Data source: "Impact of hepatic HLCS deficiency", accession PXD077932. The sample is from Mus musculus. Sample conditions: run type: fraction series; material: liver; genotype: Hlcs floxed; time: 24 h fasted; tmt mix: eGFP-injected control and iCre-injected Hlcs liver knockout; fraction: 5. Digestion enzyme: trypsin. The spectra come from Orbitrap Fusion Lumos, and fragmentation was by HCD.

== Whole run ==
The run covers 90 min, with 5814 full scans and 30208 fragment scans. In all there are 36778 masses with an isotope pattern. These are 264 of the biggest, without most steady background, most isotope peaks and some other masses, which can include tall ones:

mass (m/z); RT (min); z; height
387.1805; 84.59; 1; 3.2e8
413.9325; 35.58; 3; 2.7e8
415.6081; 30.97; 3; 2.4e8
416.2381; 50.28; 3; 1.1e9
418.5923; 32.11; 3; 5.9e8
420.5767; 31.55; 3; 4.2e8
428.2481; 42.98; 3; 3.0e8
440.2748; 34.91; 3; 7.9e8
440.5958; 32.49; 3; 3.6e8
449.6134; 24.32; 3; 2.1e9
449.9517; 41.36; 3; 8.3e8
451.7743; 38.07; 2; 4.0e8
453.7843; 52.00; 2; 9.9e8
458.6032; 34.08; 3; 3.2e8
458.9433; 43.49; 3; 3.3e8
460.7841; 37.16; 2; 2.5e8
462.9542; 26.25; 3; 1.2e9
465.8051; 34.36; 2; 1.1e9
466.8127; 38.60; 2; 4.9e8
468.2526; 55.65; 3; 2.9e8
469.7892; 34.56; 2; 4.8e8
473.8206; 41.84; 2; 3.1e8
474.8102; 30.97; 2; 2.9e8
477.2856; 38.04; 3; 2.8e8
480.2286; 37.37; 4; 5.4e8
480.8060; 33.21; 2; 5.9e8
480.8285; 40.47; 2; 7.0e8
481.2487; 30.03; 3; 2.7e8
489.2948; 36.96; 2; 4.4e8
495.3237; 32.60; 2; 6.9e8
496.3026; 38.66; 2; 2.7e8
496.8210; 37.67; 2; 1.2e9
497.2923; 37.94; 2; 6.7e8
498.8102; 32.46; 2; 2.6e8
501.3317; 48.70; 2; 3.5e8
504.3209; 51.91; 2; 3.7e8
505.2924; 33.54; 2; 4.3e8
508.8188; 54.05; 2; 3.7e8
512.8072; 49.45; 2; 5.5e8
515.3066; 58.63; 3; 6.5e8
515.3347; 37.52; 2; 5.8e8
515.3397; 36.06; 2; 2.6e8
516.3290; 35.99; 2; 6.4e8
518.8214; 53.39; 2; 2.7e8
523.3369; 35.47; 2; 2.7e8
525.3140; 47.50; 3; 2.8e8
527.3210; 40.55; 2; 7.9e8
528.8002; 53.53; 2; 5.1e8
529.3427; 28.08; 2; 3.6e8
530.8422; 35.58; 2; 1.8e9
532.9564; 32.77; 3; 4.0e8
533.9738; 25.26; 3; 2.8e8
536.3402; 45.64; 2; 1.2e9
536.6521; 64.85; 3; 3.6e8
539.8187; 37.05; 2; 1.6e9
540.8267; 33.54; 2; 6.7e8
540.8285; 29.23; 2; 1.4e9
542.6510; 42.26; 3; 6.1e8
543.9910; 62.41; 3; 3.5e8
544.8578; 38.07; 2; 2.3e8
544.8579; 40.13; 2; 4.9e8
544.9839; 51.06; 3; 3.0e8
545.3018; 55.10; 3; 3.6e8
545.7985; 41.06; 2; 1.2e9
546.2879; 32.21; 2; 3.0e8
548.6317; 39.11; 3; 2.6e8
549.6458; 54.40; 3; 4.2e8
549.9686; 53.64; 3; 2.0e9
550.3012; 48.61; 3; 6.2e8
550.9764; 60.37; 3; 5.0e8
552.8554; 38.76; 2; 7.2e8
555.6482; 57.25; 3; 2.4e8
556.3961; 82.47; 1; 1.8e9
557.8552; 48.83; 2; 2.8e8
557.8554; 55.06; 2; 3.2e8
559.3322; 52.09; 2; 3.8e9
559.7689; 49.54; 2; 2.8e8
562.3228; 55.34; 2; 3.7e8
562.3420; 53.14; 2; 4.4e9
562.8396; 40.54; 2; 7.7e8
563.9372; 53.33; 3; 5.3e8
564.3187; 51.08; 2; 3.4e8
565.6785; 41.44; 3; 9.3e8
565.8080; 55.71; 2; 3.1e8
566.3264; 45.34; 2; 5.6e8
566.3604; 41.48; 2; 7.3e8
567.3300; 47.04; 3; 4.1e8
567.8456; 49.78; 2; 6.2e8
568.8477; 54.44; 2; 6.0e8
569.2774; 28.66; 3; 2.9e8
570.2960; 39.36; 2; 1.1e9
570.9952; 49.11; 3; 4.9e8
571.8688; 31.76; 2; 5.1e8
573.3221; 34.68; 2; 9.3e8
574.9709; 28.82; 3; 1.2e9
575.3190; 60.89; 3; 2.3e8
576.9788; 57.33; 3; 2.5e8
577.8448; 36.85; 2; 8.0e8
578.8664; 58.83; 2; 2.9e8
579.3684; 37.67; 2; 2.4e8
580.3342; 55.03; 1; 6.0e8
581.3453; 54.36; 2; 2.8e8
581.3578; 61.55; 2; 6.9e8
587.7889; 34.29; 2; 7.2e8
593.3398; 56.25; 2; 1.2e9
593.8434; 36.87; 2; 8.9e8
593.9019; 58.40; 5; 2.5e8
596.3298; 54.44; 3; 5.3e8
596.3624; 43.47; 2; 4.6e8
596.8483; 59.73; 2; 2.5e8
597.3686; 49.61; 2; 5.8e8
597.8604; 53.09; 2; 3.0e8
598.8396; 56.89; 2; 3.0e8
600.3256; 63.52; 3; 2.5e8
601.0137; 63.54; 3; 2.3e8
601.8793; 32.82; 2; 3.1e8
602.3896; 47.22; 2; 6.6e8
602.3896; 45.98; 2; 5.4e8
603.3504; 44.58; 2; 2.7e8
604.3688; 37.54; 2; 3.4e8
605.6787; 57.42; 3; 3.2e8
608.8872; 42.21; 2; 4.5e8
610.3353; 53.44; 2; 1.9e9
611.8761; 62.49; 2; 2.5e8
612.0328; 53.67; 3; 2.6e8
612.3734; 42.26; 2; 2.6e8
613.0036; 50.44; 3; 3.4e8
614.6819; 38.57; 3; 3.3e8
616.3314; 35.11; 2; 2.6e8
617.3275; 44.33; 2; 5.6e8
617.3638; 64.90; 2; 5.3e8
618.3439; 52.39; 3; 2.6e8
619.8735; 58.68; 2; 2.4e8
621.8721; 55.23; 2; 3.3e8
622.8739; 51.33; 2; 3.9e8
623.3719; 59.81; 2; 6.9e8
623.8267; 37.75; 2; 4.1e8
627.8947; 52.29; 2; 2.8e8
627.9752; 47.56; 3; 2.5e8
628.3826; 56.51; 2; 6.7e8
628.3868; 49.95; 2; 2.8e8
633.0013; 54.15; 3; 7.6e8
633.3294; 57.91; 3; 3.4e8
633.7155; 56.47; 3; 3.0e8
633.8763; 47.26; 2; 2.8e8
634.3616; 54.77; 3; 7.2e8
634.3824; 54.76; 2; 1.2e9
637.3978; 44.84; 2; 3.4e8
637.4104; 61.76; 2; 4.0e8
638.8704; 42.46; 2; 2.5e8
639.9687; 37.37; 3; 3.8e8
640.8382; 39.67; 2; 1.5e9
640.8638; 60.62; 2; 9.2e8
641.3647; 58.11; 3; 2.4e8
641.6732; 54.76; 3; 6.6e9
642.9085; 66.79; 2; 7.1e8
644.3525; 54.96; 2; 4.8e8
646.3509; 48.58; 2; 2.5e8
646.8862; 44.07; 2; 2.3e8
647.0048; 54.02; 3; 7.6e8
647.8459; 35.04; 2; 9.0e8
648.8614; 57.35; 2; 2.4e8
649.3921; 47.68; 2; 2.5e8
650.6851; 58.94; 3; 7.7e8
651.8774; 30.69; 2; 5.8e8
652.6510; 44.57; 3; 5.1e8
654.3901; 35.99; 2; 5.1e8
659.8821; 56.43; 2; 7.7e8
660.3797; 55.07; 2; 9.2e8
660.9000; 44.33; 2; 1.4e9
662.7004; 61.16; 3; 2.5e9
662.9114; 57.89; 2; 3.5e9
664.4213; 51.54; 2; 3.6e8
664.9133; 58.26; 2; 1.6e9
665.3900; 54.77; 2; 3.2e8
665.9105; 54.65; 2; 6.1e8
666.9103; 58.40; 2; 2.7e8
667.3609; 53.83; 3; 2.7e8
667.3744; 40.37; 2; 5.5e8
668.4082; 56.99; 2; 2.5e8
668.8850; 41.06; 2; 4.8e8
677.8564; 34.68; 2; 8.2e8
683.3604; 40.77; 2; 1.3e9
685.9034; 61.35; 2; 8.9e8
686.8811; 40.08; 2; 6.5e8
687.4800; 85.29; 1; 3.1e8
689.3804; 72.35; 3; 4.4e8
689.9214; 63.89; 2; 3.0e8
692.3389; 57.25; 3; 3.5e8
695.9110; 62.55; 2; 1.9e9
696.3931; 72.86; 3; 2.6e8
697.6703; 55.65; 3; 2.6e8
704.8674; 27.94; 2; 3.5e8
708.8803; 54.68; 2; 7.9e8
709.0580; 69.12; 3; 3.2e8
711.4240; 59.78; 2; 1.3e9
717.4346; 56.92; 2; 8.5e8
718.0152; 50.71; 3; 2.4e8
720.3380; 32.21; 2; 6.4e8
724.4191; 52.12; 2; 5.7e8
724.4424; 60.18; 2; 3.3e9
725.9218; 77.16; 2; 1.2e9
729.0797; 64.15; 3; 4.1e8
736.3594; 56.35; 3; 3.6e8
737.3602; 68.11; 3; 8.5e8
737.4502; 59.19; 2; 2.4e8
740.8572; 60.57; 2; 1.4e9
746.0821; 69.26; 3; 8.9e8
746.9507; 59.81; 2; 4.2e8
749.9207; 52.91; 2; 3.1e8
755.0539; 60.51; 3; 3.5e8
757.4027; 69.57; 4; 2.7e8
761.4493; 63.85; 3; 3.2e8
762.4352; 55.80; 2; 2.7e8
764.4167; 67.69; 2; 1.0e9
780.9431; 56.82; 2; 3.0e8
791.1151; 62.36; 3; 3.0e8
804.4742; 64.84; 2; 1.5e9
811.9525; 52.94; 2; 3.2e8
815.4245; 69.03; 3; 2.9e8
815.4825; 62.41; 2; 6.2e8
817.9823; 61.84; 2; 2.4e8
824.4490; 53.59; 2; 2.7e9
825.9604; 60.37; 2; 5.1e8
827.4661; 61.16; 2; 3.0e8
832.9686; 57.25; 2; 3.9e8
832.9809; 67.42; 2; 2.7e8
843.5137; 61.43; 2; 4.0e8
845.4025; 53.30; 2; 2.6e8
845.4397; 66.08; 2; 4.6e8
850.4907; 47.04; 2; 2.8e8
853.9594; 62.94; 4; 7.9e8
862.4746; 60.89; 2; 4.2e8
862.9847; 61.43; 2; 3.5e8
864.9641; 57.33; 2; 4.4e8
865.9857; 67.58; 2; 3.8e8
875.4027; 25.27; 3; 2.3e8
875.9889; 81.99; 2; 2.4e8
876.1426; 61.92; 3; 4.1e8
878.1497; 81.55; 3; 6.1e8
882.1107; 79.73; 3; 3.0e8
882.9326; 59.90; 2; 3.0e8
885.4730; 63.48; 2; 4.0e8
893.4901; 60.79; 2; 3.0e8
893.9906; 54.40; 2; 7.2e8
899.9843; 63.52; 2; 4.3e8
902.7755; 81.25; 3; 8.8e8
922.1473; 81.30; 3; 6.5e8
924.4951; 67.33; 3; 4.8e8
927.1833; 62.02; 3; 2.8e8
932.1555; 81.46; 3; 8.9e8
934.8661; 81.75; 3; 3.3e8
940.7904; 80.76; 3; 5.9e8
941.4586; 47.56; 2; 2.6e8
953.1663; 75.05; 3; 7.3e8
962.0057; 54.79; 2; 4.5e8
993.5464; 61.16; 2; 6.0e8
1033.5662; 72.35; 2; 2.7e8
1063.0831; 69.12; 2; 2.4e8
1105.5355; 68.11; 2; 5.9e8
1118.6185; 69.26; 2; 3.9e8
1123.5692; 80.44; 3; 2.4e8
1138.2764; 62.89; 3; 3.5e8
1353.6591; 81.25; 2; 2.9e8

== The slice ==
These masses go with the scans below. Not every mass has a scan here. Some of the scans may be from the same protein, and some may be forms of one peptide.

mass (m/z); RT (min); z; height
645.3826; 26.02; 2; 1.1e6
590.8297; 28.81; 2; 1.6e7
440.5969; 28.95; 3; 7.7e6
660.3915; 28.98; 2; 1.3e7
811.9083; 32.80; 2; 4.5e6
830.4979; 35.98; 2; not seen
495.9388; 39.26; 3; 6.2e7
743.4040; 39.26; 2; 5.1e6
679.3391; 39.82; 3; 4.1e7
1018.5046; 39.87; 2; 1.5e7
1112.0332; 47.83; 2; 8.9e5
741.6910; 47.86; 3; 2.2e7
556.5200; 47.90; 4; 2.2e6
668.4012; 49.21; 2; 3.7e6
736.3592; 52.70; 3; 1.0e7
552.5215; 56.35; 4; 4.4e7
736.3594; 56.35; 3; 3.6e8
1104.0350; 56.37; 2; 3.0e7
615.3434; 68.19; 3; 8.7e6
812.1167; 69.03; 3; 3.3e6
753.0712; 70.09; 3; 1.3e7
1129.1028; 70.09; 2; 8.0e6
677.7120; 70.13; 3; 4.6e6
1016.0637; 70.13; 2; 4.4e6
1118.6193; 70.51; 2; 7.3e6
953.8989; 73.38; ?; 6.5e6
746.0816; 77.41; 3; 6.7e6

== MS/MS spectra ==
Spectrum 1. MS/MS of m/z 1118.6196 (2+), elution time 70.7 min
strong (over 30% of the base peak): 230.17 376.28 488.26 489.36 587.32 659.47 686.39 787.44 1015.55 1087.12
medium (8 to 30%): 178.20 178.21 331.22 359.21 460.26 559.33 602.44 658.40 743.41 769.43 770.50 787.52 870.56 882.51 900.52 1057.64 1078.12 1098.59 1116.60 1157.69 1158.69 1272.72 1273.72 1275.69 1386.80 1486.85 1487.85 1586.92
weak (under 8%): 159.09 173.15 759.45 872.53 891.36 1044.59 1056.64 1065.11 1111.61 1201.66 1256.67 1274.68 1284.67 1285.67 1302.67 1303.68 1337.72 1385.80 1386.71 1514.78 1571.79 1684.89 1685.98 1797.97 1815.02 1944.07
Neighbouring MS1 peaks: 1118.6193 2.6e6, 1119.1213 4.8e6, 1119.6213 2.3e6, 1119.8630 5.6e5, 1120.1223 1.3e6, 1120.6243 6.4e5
Fragment annotation: y1 +K[TMT6plex] 376.28, y2 +L 489.36, y3 +L 602.44, y4 +G 659.47, y5 +Q 787.52, b1 +[TMT6plex]-E 359.21, b2 +E 488.26, b3 +V 587.32, b4 +V 686.39, b5 +T 787.44, b6 +I 900.52, b7 +D 1015.55, b8 +T 1116.60, b9 +W 1302.67, y5-NH3 770.50, y6-CH4SO 870.56, y7-CH4SO 1056.64, y8-CH4SO 1157.69, y9-CH4SO 1272.72, y10-CH4SO 1385.80, y11-CH4SO 1486.85, b5-H2O 769.43, b6-H2O 882.51, b8-H2O 1098.59, b9-H2O 1284.67, a1 331.22, a2 460.26, a3 559.33, a4 658.40, a5 759.45, a6 872.53, a9 1274.68, immonium W 159.09, intact tag 230.17, y8-CH4SO iso1 1158.69, y9-CH4SO iso1 1273.72, b9-H2O iso1 1285.67, b9 iso1 1303.68, y10-CH4SO iso1 1386.80
Rank 1: [TMT6plex]-EEVVTIDTWM[Oxidation]QGLLK[TMT6plex] [0.99]
Source protein: Glutathione S-transferase P 1 (Gstp1, P19157) (or a close relative)

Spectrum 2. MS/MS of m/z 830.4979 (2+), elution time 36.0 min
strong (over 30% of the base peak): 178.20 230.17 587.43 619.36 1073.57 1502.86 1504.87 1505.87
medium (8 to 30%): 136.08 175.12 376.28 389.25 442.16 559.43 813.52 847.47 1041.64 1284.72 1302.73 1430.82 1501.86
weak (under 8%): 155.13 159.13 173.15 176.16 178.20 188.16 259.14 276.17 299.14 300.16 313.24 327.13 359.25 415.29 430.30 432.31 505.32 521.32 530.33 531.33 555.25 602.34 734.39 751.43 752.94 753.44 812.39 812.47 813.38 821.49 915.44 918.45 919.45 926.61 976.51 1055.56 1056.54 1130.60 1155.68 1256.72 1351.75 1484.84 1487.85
Fragment annotation: y1 +K[TMT6plex] 376.28, y2 +E 505.32, y3 +N 619.36, y4 +D 734.39, y5 +L 847.47, y6 +E 976.51, y7 +P 1073.57, b1 +[TMT6plex]-K[TMT6plex] 587.43, b3 +PE 813.52, b4 +L 926.61, b5 +D 1041.64, b5 2+ 521.32, b6 +N 1155.68, b7 +E 1284.72, y1-NH3 359.25, y3-NH3 602.34, y7-H2O 1055.56, y7-NH3 1056.54, a1 559.43, a7 1256.72, prec-H2O 2+ 821.49, intact tag 230.17
Rank 1: [TMT6plex]-K[TMT6plex]PELDNEK[TMT6plex] [0.99]
Source protein: Calcyclin-binding protein (Cacybp, Q9CXW3)

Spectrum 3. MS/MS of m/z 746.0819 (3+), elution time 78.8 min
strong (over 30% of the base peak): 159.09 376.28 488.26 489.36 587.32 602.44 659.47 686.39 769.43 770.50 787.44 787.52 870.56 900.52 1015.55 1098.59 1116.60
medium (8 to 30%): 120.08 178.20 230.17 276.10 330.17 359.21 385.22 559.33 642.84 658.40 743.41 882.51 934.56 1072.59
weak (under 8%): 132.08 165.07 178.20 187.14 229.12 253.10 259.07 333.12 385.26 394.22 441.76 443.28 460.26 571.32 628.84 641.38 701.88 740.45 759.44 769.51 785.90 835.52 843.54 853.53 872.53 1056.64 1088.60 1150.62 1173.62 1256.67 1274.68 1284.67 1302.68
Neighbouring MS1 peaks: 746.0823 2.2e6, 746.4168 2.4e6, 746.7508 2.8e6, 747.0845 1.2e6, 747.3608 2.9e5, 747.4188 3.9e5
Same neutral mass as scan 1, in a different charge state, but 8 min later. Recurring here: that scan's b7, b8, b9, y1, y2, y3, y4 and y5.
Fragment annotation: y1 +K[TMT6plex] 376.28, y2 +L 489.36, y3 +L 602.44, y4 +G 659.47, y5 +Q 787.52, y6 +M[Oxidation] 934.56, b1 +[TMT6plex]-E 359.21, b2 +E 488.26, b3 +V 587.32, b4 +V 686.39, b5 +T 787.44, b6 +I 900.52, b7 +D 1015.55, b8 +T 1116.60, b9 +W 1302.68, y5-NH3 770.50, y6-CH4SO 870.56, y7-CH4SO 1056.64, b5-H2O 769.43, b6-H2O 882.51, b8-H2O 1098.59, b9-H2O 1284.67, a2 460.26, a3 559.33, a4 658.40, a5 759.44, a6 872.53, a8 1088.60, a9 1274.68, EV internal 229.12, M[Oxidation]Q internal 276.10, TID internal 330.17, M[Oxidation]QG internal 333.12, immonium W 159.09, intact tag 230.17
Rank 1: [TMT6plex]-EEVVTIDTWM[Oxidation]QGLLK[TMT6plex] [0.99]
Source protein: Glutathione S-transferase P 1 (Gstp1, P19157) (or a close relative)

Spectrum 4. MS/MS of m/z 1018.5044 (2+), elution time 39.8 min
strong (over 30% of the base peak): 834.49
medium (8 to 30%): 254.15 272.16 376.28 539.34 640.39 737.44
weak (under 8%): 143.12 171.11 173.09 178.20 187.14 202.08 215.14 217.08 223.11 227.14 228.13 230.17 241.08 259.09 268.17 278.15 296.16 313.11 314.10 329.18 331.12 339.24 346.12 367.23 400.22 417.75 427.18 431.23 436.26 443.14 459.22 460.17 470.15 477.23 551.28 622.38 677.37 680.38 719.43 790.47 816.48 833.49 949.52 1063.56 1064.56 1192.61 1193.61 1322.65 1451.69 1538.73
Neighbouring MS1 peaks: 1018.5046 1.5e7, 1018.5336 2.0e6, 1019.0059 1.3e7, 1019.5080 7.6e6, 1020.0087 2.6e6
Fragment annotation: y1 +K[TMT6plex] 376.28, y2 +Y 539.34, y3 +T 640.39, y4 +P 737.44, y5 +P 834.49, y6 +D 949.52, y7 +N 1063.56, y8 +E 1192.61, b2 +VA 171.11, b3 +T 272.16, y3-H2O 622.38, y4-H2O 719.43, y5-H2O 816.48, b3-H2O 254.15, b4-H2O 367.23, a2 143.12, AT internal 173.09, TL-CO internal 187.14, NS internal 202.08, TL internal 215.14, SE internal 217.08, LN internal 228.13, EE-H2O internal 241.08, EE internal 259.09, PPT-H2O internal 278.15, PPT internal 296.16, NSE-H2O internal 313.11, TLN internal 329.18, NSE internal 331.12, SEE internal 346.12, ATLN internal 400.22, PPTY internal 459.22, NSEE internal 460.17, intact tag 230.17, y8 iso1 1193.61
Rank 1: VATLNSEEENDPPTYK[TMT6plex] [0.99]
Source protein: Vigilin (Hdlbp, Q8VDJ3)

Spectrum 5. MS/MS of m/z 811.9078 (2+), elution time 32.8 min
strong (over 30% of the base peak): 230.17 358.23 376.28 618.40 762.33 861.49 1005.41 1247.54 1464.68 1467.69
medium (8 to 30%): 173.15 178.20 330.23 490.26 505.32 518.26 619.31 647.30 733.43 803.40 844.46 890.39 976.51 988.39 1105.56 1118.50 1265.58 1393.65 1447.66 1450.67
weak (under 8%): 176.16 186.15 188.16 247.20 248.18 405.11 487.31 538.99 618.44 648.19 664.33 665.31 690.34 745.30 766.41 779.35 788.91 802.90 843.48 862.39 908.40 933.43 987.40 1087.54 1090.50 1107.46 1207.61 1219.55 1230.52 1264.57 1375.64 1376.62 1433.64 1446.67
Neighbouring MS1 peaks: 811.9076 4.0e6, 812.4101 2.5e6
Fragment annotation: y1 +K[TMT6plex] 376.28, y2 +E 505.32, y3 +L 618.40, y4 +D 733.43, y5 +Q 861.49, y6 +D 976.51, y7 +E 1105.56, y8 +C[Carbamidomethyl] 1265.58, b1 +[TMT6plex]-Q 358.23, b2 +C[Carbamidomethyl] 518.26, b3 +E 647.30, b4 +D 762.33, b5 +Q 890.39, b6 +D 1005.41, b7 +L 1118.50, b8 +E 1247.54, y2-H2O 487.31, y5-H2O 843.48, y5-NH3 844.46, y7-H2O 1087.54, b4-NH3 745.30, b6-H2O 987.40, b6-NH3 988.39, b8-NH3 1230.52, a1 330.23, a2 490.26, a3 619.31, a5 862.39, a7 1090.50, a8 1219.55, prec-H2O 2+ 802.90, prec-NH3 2+ 803.40, C[Carbamidomethyl]ED internal 405.11, intact tag 230.17
Rank 1: [TMT6plex]-QC[Carbamidomethyl]EDQDLEK[TMT6plex] [0.99]
Source protein: Complement component C7 (C7, D3YXF5)

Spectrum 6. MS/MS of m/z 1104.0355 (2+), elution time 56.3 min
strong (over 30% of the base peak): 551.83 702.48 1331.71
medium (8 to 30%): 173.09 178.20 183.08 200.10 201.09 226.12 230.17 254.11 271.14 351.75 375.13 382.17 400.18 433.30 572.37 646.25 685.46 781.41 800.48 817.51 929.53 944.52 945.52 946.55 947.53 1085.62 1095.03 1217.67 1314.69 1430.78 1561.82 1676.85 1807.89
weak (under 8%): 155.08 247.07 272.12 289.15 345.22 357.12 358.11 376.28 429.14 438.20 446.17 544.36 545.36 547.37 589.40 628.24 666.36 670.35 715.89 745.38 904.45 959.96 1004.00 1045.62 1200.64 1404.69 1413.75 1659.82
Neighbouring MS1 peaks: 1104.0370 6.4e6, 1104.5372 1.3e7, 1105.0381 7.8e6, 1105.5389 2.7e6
Fragment annotation: y1 +K[TMT6plex] 376.28, y2 +G 433.30, y3 +R 589.40, y4 +L 702.48, y5 +D 817.51, y6 +E 946.55, y7 +V 1045.62, y9 +DG 1217.67, y10 +N 1331.71, y10 2+ 666.36, y11 +V 1430.78, y11 2+ 715.89, y12 +M 1561.82, y12 2+ 781.41, y13 +D 1676.85, y14 +M 1807.89, y14 2+ 904.45, y16 2+ +AQ 1004.00, b2 +EA 201.09, b3 +A 272.12, b4 +Q 400.18, b6 +MD 646.25, y3-NH3 572.37, y4-NH3 685.46, y5-NH3 800.48, y6-NH3 929.53, y8-NH3 1085.62, y9-NH3 1200.64, y10-NH3 1314.69, y11-NH3 1413.75, y13-NH3 1659.82, y15-NH3 2+ 959.96, b2-H2O 183.08, b3-H2O 254.11, b4-H2O 382.17, b6-H2O 628.24, a2 173.09, prec-H2O 2+ 1095.03, AQ internal 200.10, MD internal 247.07, AAQ internal 271.14, QMD internal 375.13, AQMD internal 446.17, intact tag 230.17
Rank 1: EAAQMDMVNDGVEDLRGK[TMT6plex] [0.99]
Source protein: Glutathione S-transferase P 1 (Gstp1, P19157)

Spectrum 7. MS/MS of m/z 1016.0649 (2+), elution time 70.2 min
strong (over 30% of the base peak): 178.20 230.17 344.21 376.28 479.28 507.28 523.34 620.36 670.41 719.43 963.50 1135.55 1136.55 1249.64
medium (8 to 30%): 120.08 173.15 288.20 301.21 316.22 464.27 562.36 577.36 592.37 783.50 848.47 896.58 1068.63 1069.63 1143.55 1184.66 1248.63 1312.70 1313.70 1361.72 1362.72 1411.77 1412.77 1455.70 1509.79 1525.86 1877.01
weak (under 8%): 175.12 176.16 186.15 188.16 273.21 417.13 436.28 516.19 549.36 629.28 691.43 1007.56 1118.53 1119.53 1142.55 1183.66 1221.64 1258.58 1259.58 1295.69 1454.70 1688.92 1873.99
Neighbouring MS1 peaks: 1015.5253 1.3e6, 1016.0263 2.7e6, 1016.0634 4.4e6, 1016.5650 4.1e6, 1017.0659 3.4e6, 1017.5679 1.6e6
Fragment annotation: y1 +K[TMT6plex] 376.28, y2 +F 523.34, y3 +F 670.41, y4 +I 783.50, y5 +I 896.58, y7 +GD 1068.63, y8 +D 1183.66, y9 +E 1312.70, y10 +V 1411.77, b1 +[TMT6plex]-N 344.21, b2 +Y 507.28, b3 +I 620.36, b4 +V 719.43, b5 +E 848.47, b6 +D 963.50, b8 +GD 1135.55, b9 +I 1248.63, b10 +I 1361.72, b8-NH3 1118.53, a1 316.22, a2 479.28, a3 592.37, a4 691.43, EDGD internal 417.13, immonium F 120.08, intact tag 230.17, y7 iso1 1069.63, b8-NH3 iso1 1119.53, b8 iso1 1136.55, b9 iso1 1249.64
Rank 1: [TMT6plex]-NYIVEDGDIIFFK[TMT6plex] [0.99]
Source protein: Obg-like ATPase 1 (Ola1, Q9CZ30)

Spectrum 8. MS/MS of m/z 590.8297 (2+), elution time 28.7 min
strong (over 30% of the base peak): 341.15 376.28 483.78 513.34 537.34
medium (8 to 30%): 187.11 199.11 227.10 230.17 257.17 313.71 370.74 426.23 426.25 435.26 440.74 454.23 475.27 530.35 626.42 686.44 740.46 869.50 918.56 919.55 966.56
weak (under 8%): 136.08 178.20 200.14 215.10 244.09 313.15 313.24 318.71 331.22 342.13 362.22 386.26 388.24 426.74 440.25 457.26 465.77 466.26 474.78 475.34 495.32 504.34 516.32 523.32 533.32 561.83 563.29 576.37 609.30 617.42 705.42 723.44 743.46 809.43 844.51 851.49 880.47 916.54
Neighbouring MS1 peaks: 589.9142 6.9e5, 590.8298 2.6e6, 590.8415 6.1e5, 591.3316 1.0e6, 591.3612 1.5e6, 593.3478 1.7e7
Fragment annotation: y1 +K[TMT6plex] 376.28, y2 +H 513.34, y3 +L 626.42, y4 +N 740.46, y4 2+ 370.74, y5 +E 869.50, y5 2+ 435.26, y6 +P 966.56, y6 2+ 483.78, y7 2+ +V 533.32, b2 +DV 215.10, y2-H2O 495.32, y4-NH3 723.44, y4-NH3 2+ 362.22, y5-H2O 851.49, y5-H2O 2+ 426.25, y5-NH3 2+ 426.74, y6-H2O 2+ 474.78, y6-NH3 2+ 475.27, a2 187.11, PE-CO internal 199.11, PE internal 227.10, EN internal 244.09, PEN internal 341.15, PENL internal 454.23, intact tag 230.17
Rank 1: DVPENLHK[TMT6plex] [0.99]
Source protein: Endoribonuclease LACTB2 (Lactb2, Q99KR3)

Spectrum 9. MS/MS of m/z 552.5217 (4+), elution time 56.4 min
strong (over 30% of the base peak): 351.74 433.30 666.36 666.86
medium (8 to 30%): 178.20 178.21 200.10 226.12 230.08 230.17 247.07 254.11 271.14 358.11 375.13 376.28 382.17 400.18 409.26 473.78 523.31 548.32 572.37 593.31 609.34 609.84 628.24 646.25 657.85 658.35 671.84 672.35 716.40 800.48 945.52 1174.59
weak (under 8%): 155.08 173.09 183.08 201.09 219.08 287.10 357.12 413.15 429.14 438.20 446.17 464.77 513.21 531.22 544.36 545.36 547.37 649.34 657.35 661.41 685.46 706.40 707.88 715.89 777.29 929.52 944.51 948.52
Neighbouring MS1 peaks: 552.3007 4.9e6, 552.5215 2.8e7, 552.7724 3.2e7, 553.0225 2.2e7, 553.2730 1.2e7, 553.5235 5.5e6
Same neutral mass as scan 6, at another charge and at about the same time. Recurring here: scan 6's b2, b4, b6, y1, y2, y10 2+ and y11 2+.
Fragment annotation: y1 +K[TMT6plex] 376.28, y2 +G 433.30, y4 2+ +LR 351.74, y5 2+ +D 409.26, y6 2+ +E 473.78, y7 2+ +V 523.31, y9 2+ +DG 609.34, y10 2+ +N 666.36, y11 2+ +V 715.89, b2 +EA 201.09, b4 +AQ 400.18, b5 +M 531.22, b6 +D 646.25, b7 +M 777.29, y3-NH3 572.37, y4-NH3 685.46, y5-NH3 800.48, y6-NH3 929.52, y6-H2O 2+ 464.77, y10-H2O 2+ 657.35, y10-NH3 2+ 657.85, b2-H2O 183.08, b3-H2O 254.11, b4-H2O 382.17, b5-H2O 513.21, b6-H2O 628.24, a2 173.09, AQ internal 200.10, MD-CO internal 219.08, ND internal 230.08, MD internal 247.07, AAQ internal 271.14, NDG internal 287.10, QMD internal 375.13, AQMD internal 446.17, intact tag 230.17, y9 2+ iso1 609.84, y10-NH3 2+ iso1 658.35, y10 2+ iso1 666.86
Rank 1: EAAQMDMVNDGVEDLRGK[TMT6plex] [0.99]
Source protein: Glutathione S-transferase P 1 (Gstp1, P19157)

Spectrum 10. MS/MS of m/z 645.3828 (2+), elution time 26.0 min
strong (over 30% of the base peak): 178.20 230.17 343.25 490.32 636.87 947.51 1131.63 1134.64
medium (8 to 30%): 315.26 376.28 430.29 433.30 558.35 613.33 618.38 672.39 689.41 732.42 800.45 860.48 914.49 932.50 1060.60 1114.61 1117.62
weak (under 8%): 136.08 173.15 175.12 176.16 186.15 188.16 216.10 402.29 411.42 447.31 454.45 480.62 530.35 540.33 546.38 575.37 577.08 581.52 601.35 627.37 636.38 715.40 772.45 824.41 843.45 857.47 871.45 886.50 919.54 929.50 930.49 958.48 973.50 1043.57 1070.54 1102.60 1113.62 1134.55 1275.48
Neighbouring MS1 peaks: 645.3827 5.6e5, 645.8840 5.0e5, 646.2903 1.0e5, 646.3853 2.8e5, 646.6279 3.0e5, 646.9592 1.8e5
Fragment annotation: y1 +K[TMT6plex] 376.28, y2 +G 433.30, y3 +G 490.32, y4 +Q 618.38, y5 +N 732.42, y6 +Q 860.48, y7 +S 947.51, b1 +[TMT6plex]-L 343.25, b2 +S 430.29, b3 +Q 558.35, b4 +N 672.39, b5 +Q 800.45, b6 +G 857.47, b7 +G 914.49, y4-NH3 601.35, y5-NH3 715.40, y6-NH3 843.45, y7-H2O 929.50, y7-NH3 930.49, b3-H2O 540.33, a1 315.26, a2 402.29, a3 530.35, a5 772.45, a7 886.50, prec-H2O 2+ 636.38, prec-NH3 2+ 636.87, SQ internal 216.10, intact tag 230.17
Rank 1: [TMT6plex]-LSQNQGGK[TMT6plex] [0.99]
Source protein: Glutathione S-transferase P 1 (Gstp1, P19157) (or a close relative)

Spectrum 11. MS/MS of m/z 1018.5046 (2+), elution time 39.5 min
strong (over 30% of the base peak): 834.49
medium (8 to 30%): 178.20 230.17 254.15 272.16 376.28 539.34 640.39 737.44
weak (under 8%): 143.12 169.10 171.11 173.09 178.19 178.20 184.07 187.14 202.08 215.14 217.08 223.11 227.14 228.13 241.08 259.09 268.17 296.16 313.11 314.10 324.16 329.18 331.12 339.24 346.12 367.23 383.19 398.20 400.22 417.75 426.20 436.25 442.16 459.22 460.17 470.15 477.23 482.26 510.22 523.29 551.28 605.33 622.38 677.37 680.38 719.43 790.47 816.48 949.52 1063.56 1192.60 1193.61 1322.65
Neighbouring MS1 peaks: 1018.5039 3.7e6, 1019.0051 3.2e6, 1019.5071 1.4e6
Same precursor as scan 4 and at about the same time. Recurring here: that scan's y1, y2, y3, y4, y5, y6, y7 and y8.
Fragment annotation: y1 +K[TMT6plex] 376.28, y2 +Y 539.34, y3 +T 640.39, y4 +P 737.44, y5 +P 834.49, y6 +D 949.52, y7 +N 1063.56, y8 +E 1192.60, b2 +VA 171.11, b3 +T 272.16, y3-H2O 622.38, y4-H2O 719.43, y5-H2O 816.48, b3-H2O 254.15, b4-H2O 367.23, b5-NH3 482.26, a2 143.12, AT internal 173.09, NS-H2O internal 184.07, TL-CO internal 187.14, NS internal 202.08, TL internal 215.14, SE internal 217.08, LN internal 228.13, EE-H2O internal 241.08, EE internal 259.09, PPT internal 296.16, NSE-H2O internal 313.11, TLN internal 329.18, NSE internal 331.12, SEE internal 346.12, ATLN internal 400.22, PPTY internal 459.22, NSEE internal 460.17, intact tag 230.17
Rank 1: VATLNSEEENDPPTYK[TMT6plex] [0.99]
Source protein: Vigilin (Hdlbp, Q8VDJ3)

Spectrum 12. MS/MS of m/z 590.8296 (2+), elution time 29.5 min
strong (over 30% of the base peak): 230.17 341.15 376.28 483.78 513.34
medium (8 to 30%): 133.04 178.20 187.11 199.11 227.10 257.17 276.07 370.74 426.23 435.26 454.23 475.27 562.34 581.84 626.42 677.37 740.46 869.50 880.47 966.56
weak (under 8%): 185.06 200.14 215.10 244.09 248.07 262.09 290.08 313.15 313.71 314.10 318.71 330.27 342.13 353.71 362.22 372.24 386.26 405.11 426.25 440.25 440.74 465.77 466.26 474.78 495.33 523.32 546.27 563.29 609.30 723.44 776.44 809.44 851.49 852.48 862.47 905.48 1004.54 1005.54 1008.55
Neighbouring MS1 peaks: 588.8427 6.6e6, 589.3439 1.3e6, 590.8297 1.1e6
The same precursor as scan 8. Recurring here: scan 8's y2, y3, y4, y4 2+, y5, y5 2+, y6 and y6 2+.
Fragment annotation: y1 +K[TMT6plex] 376.28, y2 +H 513.34, y3 +L 626.42, y4 +N 740.46, y4 2+ 370.74, y5 +E 869.50, y5 2+ 435.26, y6 +P 966.56, y6 2+ 483.78, b2 +DV 215.10, y2-H2O 495.33, y4-NH3 723.44, y4-NH3 2+ 362.22, y5-H2O 851.49, y5-NH3 852.48, y5-H2O 2+ 426.25, y6-H2O 2+ 474.78, y6-NH3 2+ 475.27, a2 187.11, PE-CO internal 199.11, PE internal 227.10, EN internal 244.09, PEN internal 341.15, PENL internal 454.23, intact tag 230.17
Rank 1: DVPENLHK[TMT6plex] [0.99]
Source protein: Endoribonuclease LACTB2 (Lactb2, Q99KR3)

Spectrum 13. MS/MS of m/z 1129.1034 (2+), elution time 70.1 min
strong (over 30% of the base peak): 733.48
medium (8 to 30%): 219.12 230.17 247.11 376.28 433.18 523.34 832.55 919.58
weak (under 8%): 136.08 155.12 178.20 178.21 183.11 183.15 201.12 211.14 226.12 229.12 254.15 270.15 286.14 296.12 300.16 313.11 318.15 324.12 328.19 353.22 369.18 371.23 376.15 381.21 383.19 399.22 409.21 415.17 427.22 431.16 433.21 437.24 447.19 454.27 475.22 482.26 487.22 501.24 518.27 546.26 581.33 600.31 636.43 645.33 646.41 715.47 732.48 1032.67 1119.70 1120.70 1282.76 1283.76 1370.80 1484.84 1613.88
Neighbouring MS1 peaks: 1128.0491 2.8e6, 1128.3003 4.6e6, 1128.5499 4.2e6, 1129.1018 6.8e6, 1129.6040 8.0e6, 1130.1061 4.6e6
Fragment annotation: y1 +K[TMT6plex] 376.28, y2 +F 523.34, y3 +I 636.43, y4 +P 733.48, y5 +V 832.55, y6 +S 919.58, y7 +I 1032.67, y8 +S 1119.70, y9 +Y 1282.76, b2 +M[Oxidation]V 247.11, b3 +A 318.15, b4 +D 433.18, b5 +L 546.26, b6 +V 645.33, y4-H2O 715.47, b2-CH4SO 183.11, b3-CH4SO 254.15, b4-CH4SO 369.18, b4-H2O 415.17, b5-CH4SO 482.26, b6-CH4SO 581.33, a2 219.12, a5 518.27, PI-CO internal 183.15, SI internal 201.12, PI internal 211.14, DL internal 229.12, VAD internal 286.14, ADL internal 300.16, DLV internal 328.19, VADL internal 399.22, immonium Y 136.08, intact tag 230.17, y8 iso1 1120.70
Rank 1: M[Oxidation]VADLVENSYSISVPIFK[TMT6plex] [0.99]
Source protein: Vigilin (Hdlbp, Q8VDJ3)

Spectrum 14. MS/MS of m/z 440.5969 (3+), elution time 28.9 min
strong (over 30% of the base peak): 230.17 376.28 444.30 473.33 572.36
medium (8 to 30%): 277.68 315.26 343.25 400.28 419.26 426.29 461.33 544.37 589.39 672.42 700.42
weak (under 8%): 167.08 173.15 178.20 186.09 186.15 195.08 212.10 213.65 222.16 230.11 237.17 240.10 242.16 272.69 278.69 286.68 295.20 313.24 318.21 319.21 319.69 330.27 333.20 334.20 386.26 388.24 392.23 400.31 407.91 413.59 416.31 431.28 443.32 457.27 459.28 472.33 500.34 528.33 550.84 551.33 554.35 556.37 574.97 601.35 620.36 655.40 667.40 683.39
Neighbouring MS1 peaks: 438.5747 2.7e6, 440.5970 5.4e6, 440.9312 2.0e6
Fragment annotation: y1 +K[TMT6plex] 376.28, y2 +P 473.33, y2 2+ 237.17, y3 +M[Oxidation] 620.36, b1 +[TMT6plex]-I 343.25, b2 +T 444.30, b3 +Q 572.36, b4 +Q 700.42, y3-CH4SO 556.37, b2-H2O 426.29, b3-H2O 554.35, b4-NH3 683.39, a1 315.26, a2 416.31, a3 544.37, a4 672.42, prec-CH4SO 3+ 419.26, TQ-H2O internal 212.10, TQ internal 230.11, intact tag 230.17
Rank 1: [TMT6plex]-ITQQM[Oxidation]PK[TMT6plex] [0.99]
Source protein: Vigilin (Hdlbp, Q8VDJ3)

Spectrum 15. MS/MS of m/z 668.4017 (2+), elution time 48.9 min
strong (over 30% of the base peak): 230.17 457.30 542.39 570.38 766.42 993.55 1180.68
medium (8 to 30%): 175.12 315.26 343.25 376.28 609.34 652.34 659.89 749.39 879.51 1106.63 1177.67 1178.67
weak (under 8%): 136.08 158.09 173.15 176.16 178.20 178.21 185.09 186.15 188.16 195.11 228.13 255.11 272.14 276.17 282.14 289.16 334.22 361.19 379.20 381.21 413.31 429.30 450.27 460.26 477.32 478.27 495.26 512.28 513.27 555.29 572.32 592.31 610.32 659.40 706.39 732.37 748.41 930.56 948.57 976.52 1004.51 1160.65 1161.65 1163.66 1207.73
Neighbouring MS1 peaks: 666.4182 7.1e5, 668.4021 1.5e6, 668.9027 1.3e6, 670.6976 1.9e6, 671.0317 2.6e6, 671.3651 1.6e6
Fragment annotation: y1 +R 175.12, y2 +N 289.16, y5 +PSV 572.32, y7 +PP 766.42, y8 +I 879.51, y9 +N 993.55, b1 +[TMT6plex]-I 343.25, b2 +N 457.30, b3 +I 570.38, b7 948.57, y1-NH3 158.09, y2-NH3 272.14, y5-NH3 555.29, y6-NH3 652.34, y7-H2O 748.41, y7-NH3 749.39, y9-NH3 976.52, b7-H2O 930.56, a1 315.26, a2 429.30, a3 542.39, prec-H2O 2+ 659.40, prec-NH3 2+ 659.89, PS internal 185.09, PP internal 195.11, NI internal 228.13, PPS internal 282.14, PPPS internal 379.20, PPSV internal 381.21, PPPSV internal 478.27, PPSVN internal 495.26, PPPSVN internal 592.31, intact tag 230.17
Rank 1: [TMT6plex]-INIPPPSVNR [0.99]
Source protein: Vigilin (Hdlbp, Q8VDJ3)

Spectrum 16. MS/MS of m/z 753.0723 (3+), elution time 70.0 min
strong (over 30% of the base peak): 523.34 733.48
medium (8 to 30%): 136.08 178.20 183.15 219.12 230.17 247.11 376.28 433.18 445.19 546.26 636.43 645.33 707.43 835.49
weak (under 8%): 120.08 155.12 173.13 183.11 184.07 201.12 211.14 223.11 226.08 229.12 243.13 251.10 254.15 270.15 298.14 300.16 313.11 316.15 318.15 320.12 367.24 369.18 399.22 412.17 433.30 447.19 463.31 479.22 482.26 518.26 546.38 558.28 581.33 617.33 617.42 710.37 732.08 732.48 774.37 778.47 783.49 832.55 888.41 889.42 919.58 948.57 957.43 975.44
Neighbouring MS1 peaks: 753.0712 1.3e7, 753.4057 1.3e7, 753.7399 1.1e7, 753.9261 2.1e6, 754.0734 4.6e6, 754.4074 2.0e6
The same neutral mass as scan 13, at another charge and at about the same time. Shared peaks include that scan's b5, b6, y1, y2, y3, y4, y5 and y6.
Fragment annotation: y1 +K[TMT6plex] 376.28, y2 +F 523.34, y3 +I 636.43, y4 +P 733.48, y4 2+ 367.24, y5 +V 832.55, y6 +S 919.58, b2 +M[Oxidation]V 247.11, b3 +A 318.15, b4 +D 433.18, b5 +L 546.26, b6 +V 645.33, b7 +E 774.37, b8 +N 888.41, b9 +S 975.44, b2-CH4SO 183.11, b3-CH4SO 254.15, b4-CH4SO 369.18, b5-CH4SO 482.26, b6-CH4SO 581.33, b7-CH4SO 710.37, b9-H2O 957.43, a2 219.12, a5 518.26, a6 617.33, SI-CO internal 173.13, PI-CO internal 183.15, SI internal 201.12, PI internal 211.14, SY-CO internal 223.11, DL internal 229.12, SY internal 251.10, ADL internal 300.16, VADL internal 399.22, immonium F 120.08, immonium Y 136.08, intact tag 230.17, b8 iso1 889.42
Rank 1: M[Oxidation]VADLVENSYSISVPIFK[TMT6plex] [0.99]
Source protein: Vigilin (Hdlbp, Q8VDJ3)

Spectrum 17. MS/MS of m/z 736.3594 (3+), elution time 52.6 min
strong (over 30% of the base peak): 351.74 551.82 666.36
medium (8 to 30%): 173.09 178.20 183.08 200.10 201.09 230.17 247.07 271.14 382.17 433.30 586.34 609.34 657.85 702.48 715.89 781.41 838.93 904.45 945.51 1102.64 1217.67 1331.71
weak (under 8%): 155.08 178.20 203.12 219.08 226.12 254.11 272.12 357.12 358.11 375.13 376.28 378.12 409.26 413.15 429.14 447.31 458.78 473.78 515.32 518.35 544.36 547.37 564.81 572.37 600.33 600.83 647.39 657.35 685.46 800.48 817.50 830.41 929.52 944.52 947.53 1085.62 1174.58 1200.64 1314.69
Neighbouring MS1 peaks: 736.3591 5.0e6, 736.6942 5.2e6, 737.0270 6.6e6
Same neutral mass as scan 6, at another charge, but 4 min earlier. The peaks in common include that scan's y4, y5, y9, y10, y10 2+, y11 2+, y12 2+ and y14 2+.
Fragment annotation: y1 +K[TMT6plex] 376.28, y2 +G 433.30, y4 +LR 702.48, y4 2+ 351.74, y5 +D 817.50, y5 2+ 409.26, y6 2+ +E 473.78, y8 +GV 1102.64, y8 2+ 551.82, y9 +D 1217.67, y9 2+ 609.34, y10 +N 1331.71, y10 2+ 666.36, y11 2+ +V 715.89, y12 2+ +M 781.41, y13 2+ +D 838.93, y14 2+ +M 904.45, b2 +EA 201.09, b3 +A 272.12, y3-NH3 572.37, y4-NH3 685.46, y5-NH3 800.48, y6-NH3 929.52, y8-NH3 1085.62, y9-NH3 1200.64, y9-H2O 2+ 600.33, y9-NH3 2+ 600.83, y10-NH3 1314.69, y10-H2O 2+ 657.35, y10-NH3 2+ 657.85, y13-NH3 2+ 830.41, b2-H2O 183.08, b3-H2O 254.11, b4-H2O 382.17, a2 173.09, AQ internal 200.10, MD-CO internal 219.08, MD internal 247.07, AAQ internal 271.14, QMD internal 375.13, MDM internal 378.12, intact tag 230.17
Rank 1: EAAQMDMVNDGVEDLRGK[TMT6plex] [0.99]
Source protein: Glutathione S-transferase P 1 (Gstp1, P19157)

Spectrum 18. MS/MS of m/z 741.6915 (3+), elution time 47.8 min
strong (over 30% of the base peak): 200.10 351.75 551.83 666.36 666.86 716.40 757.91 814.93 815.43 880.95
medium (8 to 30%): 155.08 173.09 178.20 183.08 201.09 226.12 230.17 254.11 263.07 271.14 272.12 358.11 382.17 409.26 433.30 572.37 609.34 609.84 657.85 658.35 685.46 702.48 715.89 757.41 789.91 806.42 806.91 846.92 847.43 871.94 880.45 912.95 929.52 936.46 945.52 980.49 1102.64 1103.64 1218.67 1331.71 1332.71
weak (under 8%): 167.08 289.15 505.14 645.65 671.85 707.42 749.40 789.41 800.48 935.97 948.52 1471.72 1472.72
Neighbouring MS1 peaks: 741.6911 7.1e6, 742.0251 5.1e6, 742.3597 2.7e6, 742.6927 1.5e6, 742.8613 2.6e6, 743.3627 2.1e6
Relative to scan 9, the neutral mass is about 15.99 Da heavier. The peaks in common include scan 9's b2, y2, y4 2+, y5 2+, y9 2+, y10 2+ and y11 2+.
Fragment annotation: y2 +GK[TMT6plex] 433.30, y4 +LR 702.48, y4 2+ 351.75, y5 2+ +D 409.26, y8 +GVE 1102.64, y8 2+ 551.83, y9 2+ +D 609.34, y10 +N 1331.71, y10 2+ 666.36, y11 2+ +V 715.89, y12 2+ +M[Oxidation] 789.41, y13 2+ +D 846.92, b2 +EA 201.09, b3 +A 272.12, y3-NH3 572.37, y4-NH3 685.46, y5-NH3 800.48, y6-NH3 929.52, y10-NH3 2+ 657.85, y12-CH4SO 2+ 757.41, y13-CH4SO 2+ 814.93, b2-H2O 183.08, b3-H2O 254.11, b4-H2O 382.17, a2 173.09, AAQ internal 271.14, intact tag 230.17, y9 2+ iso1 609.84, y10-NH3 2+ iso1 658.35, y10 2+ iso1 666.86, y12-CH4SO 2+ iso1 757.91, y8 iso1 1103.64, y10 iso1 1332.71
Rank 1: EAAQMDM[Oxidation]VNDGVEDLRGK[TMT6plex] [0.98]
Source protein: Glutathione S-transferase P 1 (Gstp1, P19157)

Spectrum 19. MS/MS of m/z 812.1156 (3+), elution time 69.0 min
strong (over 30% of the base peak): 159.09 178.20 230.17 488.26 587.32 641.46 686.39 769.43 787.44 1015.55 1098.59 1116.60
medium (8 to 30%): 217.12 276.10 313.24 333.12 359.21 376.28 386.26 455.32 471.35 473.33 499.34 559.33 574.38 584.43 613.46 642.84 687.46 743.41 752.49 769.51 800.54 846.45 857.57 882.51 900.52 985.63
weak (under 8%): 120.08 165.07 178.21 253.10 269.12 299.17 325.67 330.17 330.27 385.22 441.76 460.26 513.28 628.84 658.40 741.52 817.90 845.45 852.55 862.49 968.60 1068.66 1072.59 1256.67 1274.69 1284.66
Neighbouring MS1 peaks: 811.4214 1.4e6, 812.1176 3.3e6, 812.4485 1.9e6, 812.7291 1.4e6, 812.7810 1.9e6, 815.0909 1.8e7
Relative to scan 1, this peptide measures about 198.10 Da heavier. Recurring here: scan 1's b1, b2, b3, b4, b5, b6, b7 and b8. Moved by the same mass: that scan's y1 to 574.38 (y3 here), y2 to 687.46 (y4 here), y3 to 800.54 (y5 here), y4 to 857.57 (y6 here), y5 to 985.63 (y7 here).
Fragment annotation: y2 +PT 217.12, y3 +K[TMT6plex] 574.38, y4 +L 687.46, y5 +L 800.54, y6 +G 857.57, y7 +Q 985.63, b1 +[TMT6plex]-E 359.21, b2 +E 488.26, b3 +V 587.32, b4 +V 686.39, b5 +T 787.44, b6 +I 900.52, b7 +D 1015.55, b8 +T 1116.60, y7-NH3 968.60, y8-CH4SO 1068.66, b5-H2O 769.43, b6-H2O 882.51, b8-H2O 1098.59, b9-H2O 1284.66, a2 460.26, a3 559.33, a4 658.40, M[Oxidation]Q internal 276.10, QGL internal 299.17, TID internal 330.17, M[Oxidation]QG internal 333.12, K[TMT6plex]P internal 455.32, LK[TMT6plex] internal 471.35, LLK[TMT6plex] internal 584.43, GLLK[TMT6plex] internal 641.46, immonium W 159.09, intact tag 230.17
Rank 1: [TMT6plex]-EEVVTIDTWM[Oxidation]QGLLK[TMT6plex]PT [0.98]
Source protein: Glutathione S-transferase P 1 (Gstp1, P19157) (or a close relative)

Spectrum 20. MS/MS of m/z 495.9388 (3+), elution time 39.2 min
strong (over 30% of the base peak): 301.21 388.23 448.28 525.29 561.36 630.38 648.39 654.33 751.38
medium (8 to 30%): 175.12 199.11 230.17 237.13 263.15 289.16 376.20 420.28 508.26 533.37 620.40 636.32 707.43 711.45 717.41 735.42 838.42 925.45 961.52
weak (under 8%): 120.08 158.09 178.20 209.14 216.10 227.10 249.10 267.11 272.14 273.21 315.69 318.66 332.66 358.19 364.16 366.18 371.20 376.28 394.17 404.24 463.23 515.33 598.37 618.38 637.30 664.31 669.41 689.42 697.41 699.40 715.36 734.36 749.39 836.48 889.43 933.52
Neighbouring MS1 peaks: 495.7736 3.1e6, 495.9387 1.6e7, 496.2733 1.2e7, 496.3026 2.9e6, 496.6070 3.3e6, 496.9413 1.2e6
Fragment annotation: y1 +R 175.12, y2 +N 289.16, y3 +V 388.23, y4 +H 525.29, y4 2+ 263.15, y5 +E 654.33, y6 +P 751.38, y6 2+ 376.20, y7 +S 838.42, y8 +S 925.45, y8 2+ 463.23, b1 +[TMT6plex]-A 301.21, b2 +F 448.28, b3 +L 561.36, b4 +S 648.39, b5 +S 735.42, b7 +PE 961.52, y1-NH3 158.09, y2-NH3 272.14, y3-NH3 371.20, y4-NH3 508.26, y5-H2O 636.32, y5-NH3 637.30, y5-H2O 2+ 318.66, y6-NH3 734.36, b4-H2O 630.38, b5-H2O 717.41, a1 273.21, a2 420.28, a3 533.37, a4 620.40, a5 707.43, a7 933.52, PE-CO internal 199.11, HV-CO internal 209.14, PE internal 227.10, HV internal 237.13, EH-H2O internal 249.10, EH internal 267.11, PEH internal 364.16, EHV internal 366.18, immonium F 120.08, intact tag 230.17
Rank 1: [TMT6plex]-AFLSSPEHVNR [0.99]
Source protein: Glutathione S-transferase P 1 (Gstp1, P19157) (or a close relative)

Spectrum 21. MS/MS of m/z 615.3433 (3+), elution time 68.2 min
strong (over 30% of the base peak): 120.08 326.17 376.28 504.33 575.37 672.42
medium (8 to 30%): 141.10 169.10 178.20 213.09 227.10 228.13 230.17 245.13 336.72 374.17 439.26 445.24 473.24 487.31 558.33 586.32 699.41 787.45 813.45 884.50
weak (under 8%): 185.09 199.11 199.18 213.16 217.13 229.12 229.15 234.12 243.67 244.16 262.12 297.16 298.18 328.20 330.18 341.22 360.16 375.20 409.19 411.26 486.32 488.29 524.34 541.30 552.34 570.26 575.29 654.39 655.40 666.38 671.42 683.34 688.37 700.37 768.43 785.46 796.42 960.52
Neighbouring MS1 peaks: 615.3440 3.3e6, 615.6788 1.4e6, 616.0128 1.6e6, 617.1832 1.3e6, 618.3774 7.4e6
Fragment annotation: y1 +K[TMT6plex] 376.28, y2 +Q 504.33, y3 +A 575.37, y4 +P 672.42, y4 2+ 336.72, y5 +D 787.45, y6 +P 884.50, b2 +FP 245.13, b3 +E 374.17, b4 +V 473.24, b5 +I 586.32, b6 +I 699.41, b7 +N 813.45, b8 +F 960.52, y2-H2O 486.32, y2-NH3 487.31, y2-NH3 2+ 244.16, y4-NH3 655.40, y4-NH3 2+ 328.20, b7-NH3 796.42, a2 217.13, a4 445.24, a5 558.33, a6 671.42, a7 785.46, PA-CO internal 141.10, PA internal 169.10, PD-CO internal 185.09, PE-CO internal 199.11, PD internal 213.09, VI internal 213.16, PE internal 227.10, IN internal 228.13, EV internal 229.12, NF-CO internal 234.12, NF internal 262.12, PAQ internal 297.16, PEV internal 326.17, IIN internal 341.22, FPD internal 360.16, INF internal 375.20, PEVI internal 439.26, IINF internal 488.29, PEVII internal 552.34, PEVIIN internal 666.38, immonium F 120.08, intact tag 230.17
Rank 1: FPEVIINFPDPAQK[TMT6plex] [0.99]
Source protein: Vigilin (Hdlbp, Q8VDJ3)

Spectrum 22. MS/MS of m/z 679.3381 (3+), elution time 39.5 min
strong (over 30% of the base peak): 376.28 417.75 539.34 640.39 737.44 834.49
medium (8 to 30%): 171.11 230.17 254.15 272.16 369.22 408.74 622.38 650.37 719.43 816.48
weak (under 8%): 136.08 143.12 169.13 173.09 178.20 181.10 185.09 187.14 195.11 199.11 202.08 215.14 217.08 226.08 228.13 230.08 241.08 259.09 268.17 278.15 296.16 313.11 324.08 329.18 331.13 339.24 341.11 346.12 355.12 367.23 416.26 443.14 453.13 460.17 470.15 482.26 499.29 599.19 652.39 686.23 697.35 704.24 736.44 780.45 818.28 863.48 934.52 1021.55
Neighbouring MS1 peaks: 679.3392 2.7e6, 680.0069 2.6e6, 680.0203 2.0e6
The same neutral mass as scan 4, at another charge and at about the same time. Shared peaks include scan 4's b2, b3, y1, y2, y3, y4 and y5.
Fragment annotation: y1 +K[TMT6plex] 376.28, y2 +Y 539.34, y3 +T 640.39, y4 +P 737.44, y4 2+ 369.22, y5 +P 834.49, y5 2+ 417.75, b2 +VA 171.11, b3 +T 272.16, b5 +LN 499.29, y3-H2O 622.38, y4-H2O 719.43, y5-H2O 816.48, y5-H2O 2+ 408.74, b3-H2O 254.15, b4-H2O 367.23, b5-NH3 482.26, b7-H2O 697.35, a2 143.12, AT internal 173.09, PT-H2O internal 181.10, TL-CO internal 187.14, PP internal 195.11, PT internal 199.11, NS internal 202.08, TL internal 215.14, SE internal 217.08, LN internal 228.13, ND internal 230.08, EE-H2O internal 241.08, EE internal 259.09, PPT-H2O internal 278.15, PPT internal 296.16, NSE-H2O internal 313.11, TLN internal 329.18, NSE internal 331.13, SEE internal 346.12, NSEE internal 460.17, immonium Y 136.08, intact tag 230.17
Rank 1: VATLNSEEENDPPTYK[TMT6plex] [0.99]
Source protein: Vigilin (Hdlbp, Q8VDJ3)

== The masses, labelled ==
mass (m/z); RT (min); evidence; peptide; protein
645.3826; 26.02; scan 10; [TMT6plex]-LSQNQGGK[TMT6plex]; Gstp1 (or a close relative)
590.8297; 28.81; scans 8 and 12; DVPENLHK[TMT6plex]; Lactb2
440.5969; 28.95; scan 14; [TMT6plex]-ITQQM[Oxidation]PK[TMT6plex]; Hdlbp
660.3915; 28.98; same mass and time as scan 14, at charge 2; [TMT6plex]-ITQQM[Oxidation]PK[TMT6plex]; Hdlbp
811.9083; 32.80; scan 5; [TMT6plex]-QC[Carbamidomethyl]EDQDLEK[TMT6plex]; C7
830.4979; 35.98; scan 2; [TMT6plex]-K[TMT6plex]PELDNEK[TMT6plex]; Cacybp
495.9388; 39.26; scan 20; [TMT6plex]-AFLSSPEHVNR; Gstp1 (or a close relative)
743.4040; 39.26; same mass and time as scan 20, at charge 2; [TMT6plex]-AFLSSPEHVNR; Gstp1 (or a close relative)
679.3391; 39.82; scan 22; VATLNSEEENDPPTYK[TMT6plex]; Hdlbp
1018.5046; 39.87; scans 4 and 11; VATLNSEEENDPPTYK[TMT6plex]; Hdlbp
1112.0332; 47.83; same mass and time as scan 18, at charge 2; EAAQMDM[Oxidation]VNDGVEDLRGK[TMT6plex]; Gstp1
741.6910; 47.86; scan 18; EAAQMDM[Oxidation]VNDGVEDLRGK[TMT6plex]; Gstp1
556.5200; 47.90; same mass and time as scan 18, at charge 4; EAAQMDM[Oxidation]VNDGVEDLRGK[TMT6plex]; Gstp1
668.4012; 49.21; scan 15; [TMT6plex]-INIPPPSVNR; Hdlbp
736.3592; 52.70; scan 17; EAAQMDMVNDGVEDLRGK[TMT6plex]; Gstp1
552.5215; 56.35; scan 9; EAAQMDMVNDGVEDLRGK[TMT6plex]; Gstp1
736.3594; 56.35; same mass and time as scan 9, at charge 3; EAAQMDMVNDGVEDLRGK[TMT6plex]; Gstp1
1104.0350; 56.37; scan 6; EAAQMDMVNDGVEDLRGK[TMT6plex]; Gstp1
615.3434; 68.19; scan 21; FPEVIINFPDPAQK[TMT6plex]; Hdlbp
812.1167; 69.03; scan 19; [TMT6plex]-EEVVTIDTWM[Oxidation]QGLLK[TMT6plex]PT; Gstp1 (or a close relative)
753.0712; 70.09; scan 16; M[Oxidation]VADLVENSYSISVPIFK[TMT6plex]; Hdlbp
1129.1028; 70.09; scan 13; M[Oxidation]VADLVENSYSISVPIFK[TMT6plex]; Hdlbp
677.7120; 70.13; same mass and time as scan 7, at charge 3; [TMT6plex]-NYIVEDGDIIFFK[TMT6plex]; Ola1
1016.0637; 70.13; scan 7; [TMT6plex]-NYIVEDGDIIFFK[TMT6plex]; Ola1
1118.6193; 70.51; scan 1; [TMT6plex]-EEVVTIDTWM[Oxidation]QGLLK[TMT6plex]; Gstp1 (or a close relative)
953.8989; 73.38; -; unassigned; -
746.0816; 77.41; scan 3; [TMT6plex]-EEVVTIDTWM[Oxidation]QGLLK[TMT6plex]; Gstp1 (or a close relative)

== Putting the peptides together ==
- Scans 1, 3, 6, 9, 10, 17, 18, 19 and 20: 5 peptides of Glutathione S-transferase P 1 (Gstp1, P19157). These scans cover residues 31-47, 86-103, 134-141 and 192-202 of its 210 residues. 4 of the peptides could also come from a close relative.
- Scans 4, 11, 13, 14, 15, 16, 21 and 22: 5 peptides of Vigilin (Hdlbp, Q8VDJ3). These scans cover residues 26-41, 256-265, 390-396, 537-550 and 573-590 of its 1268 residues.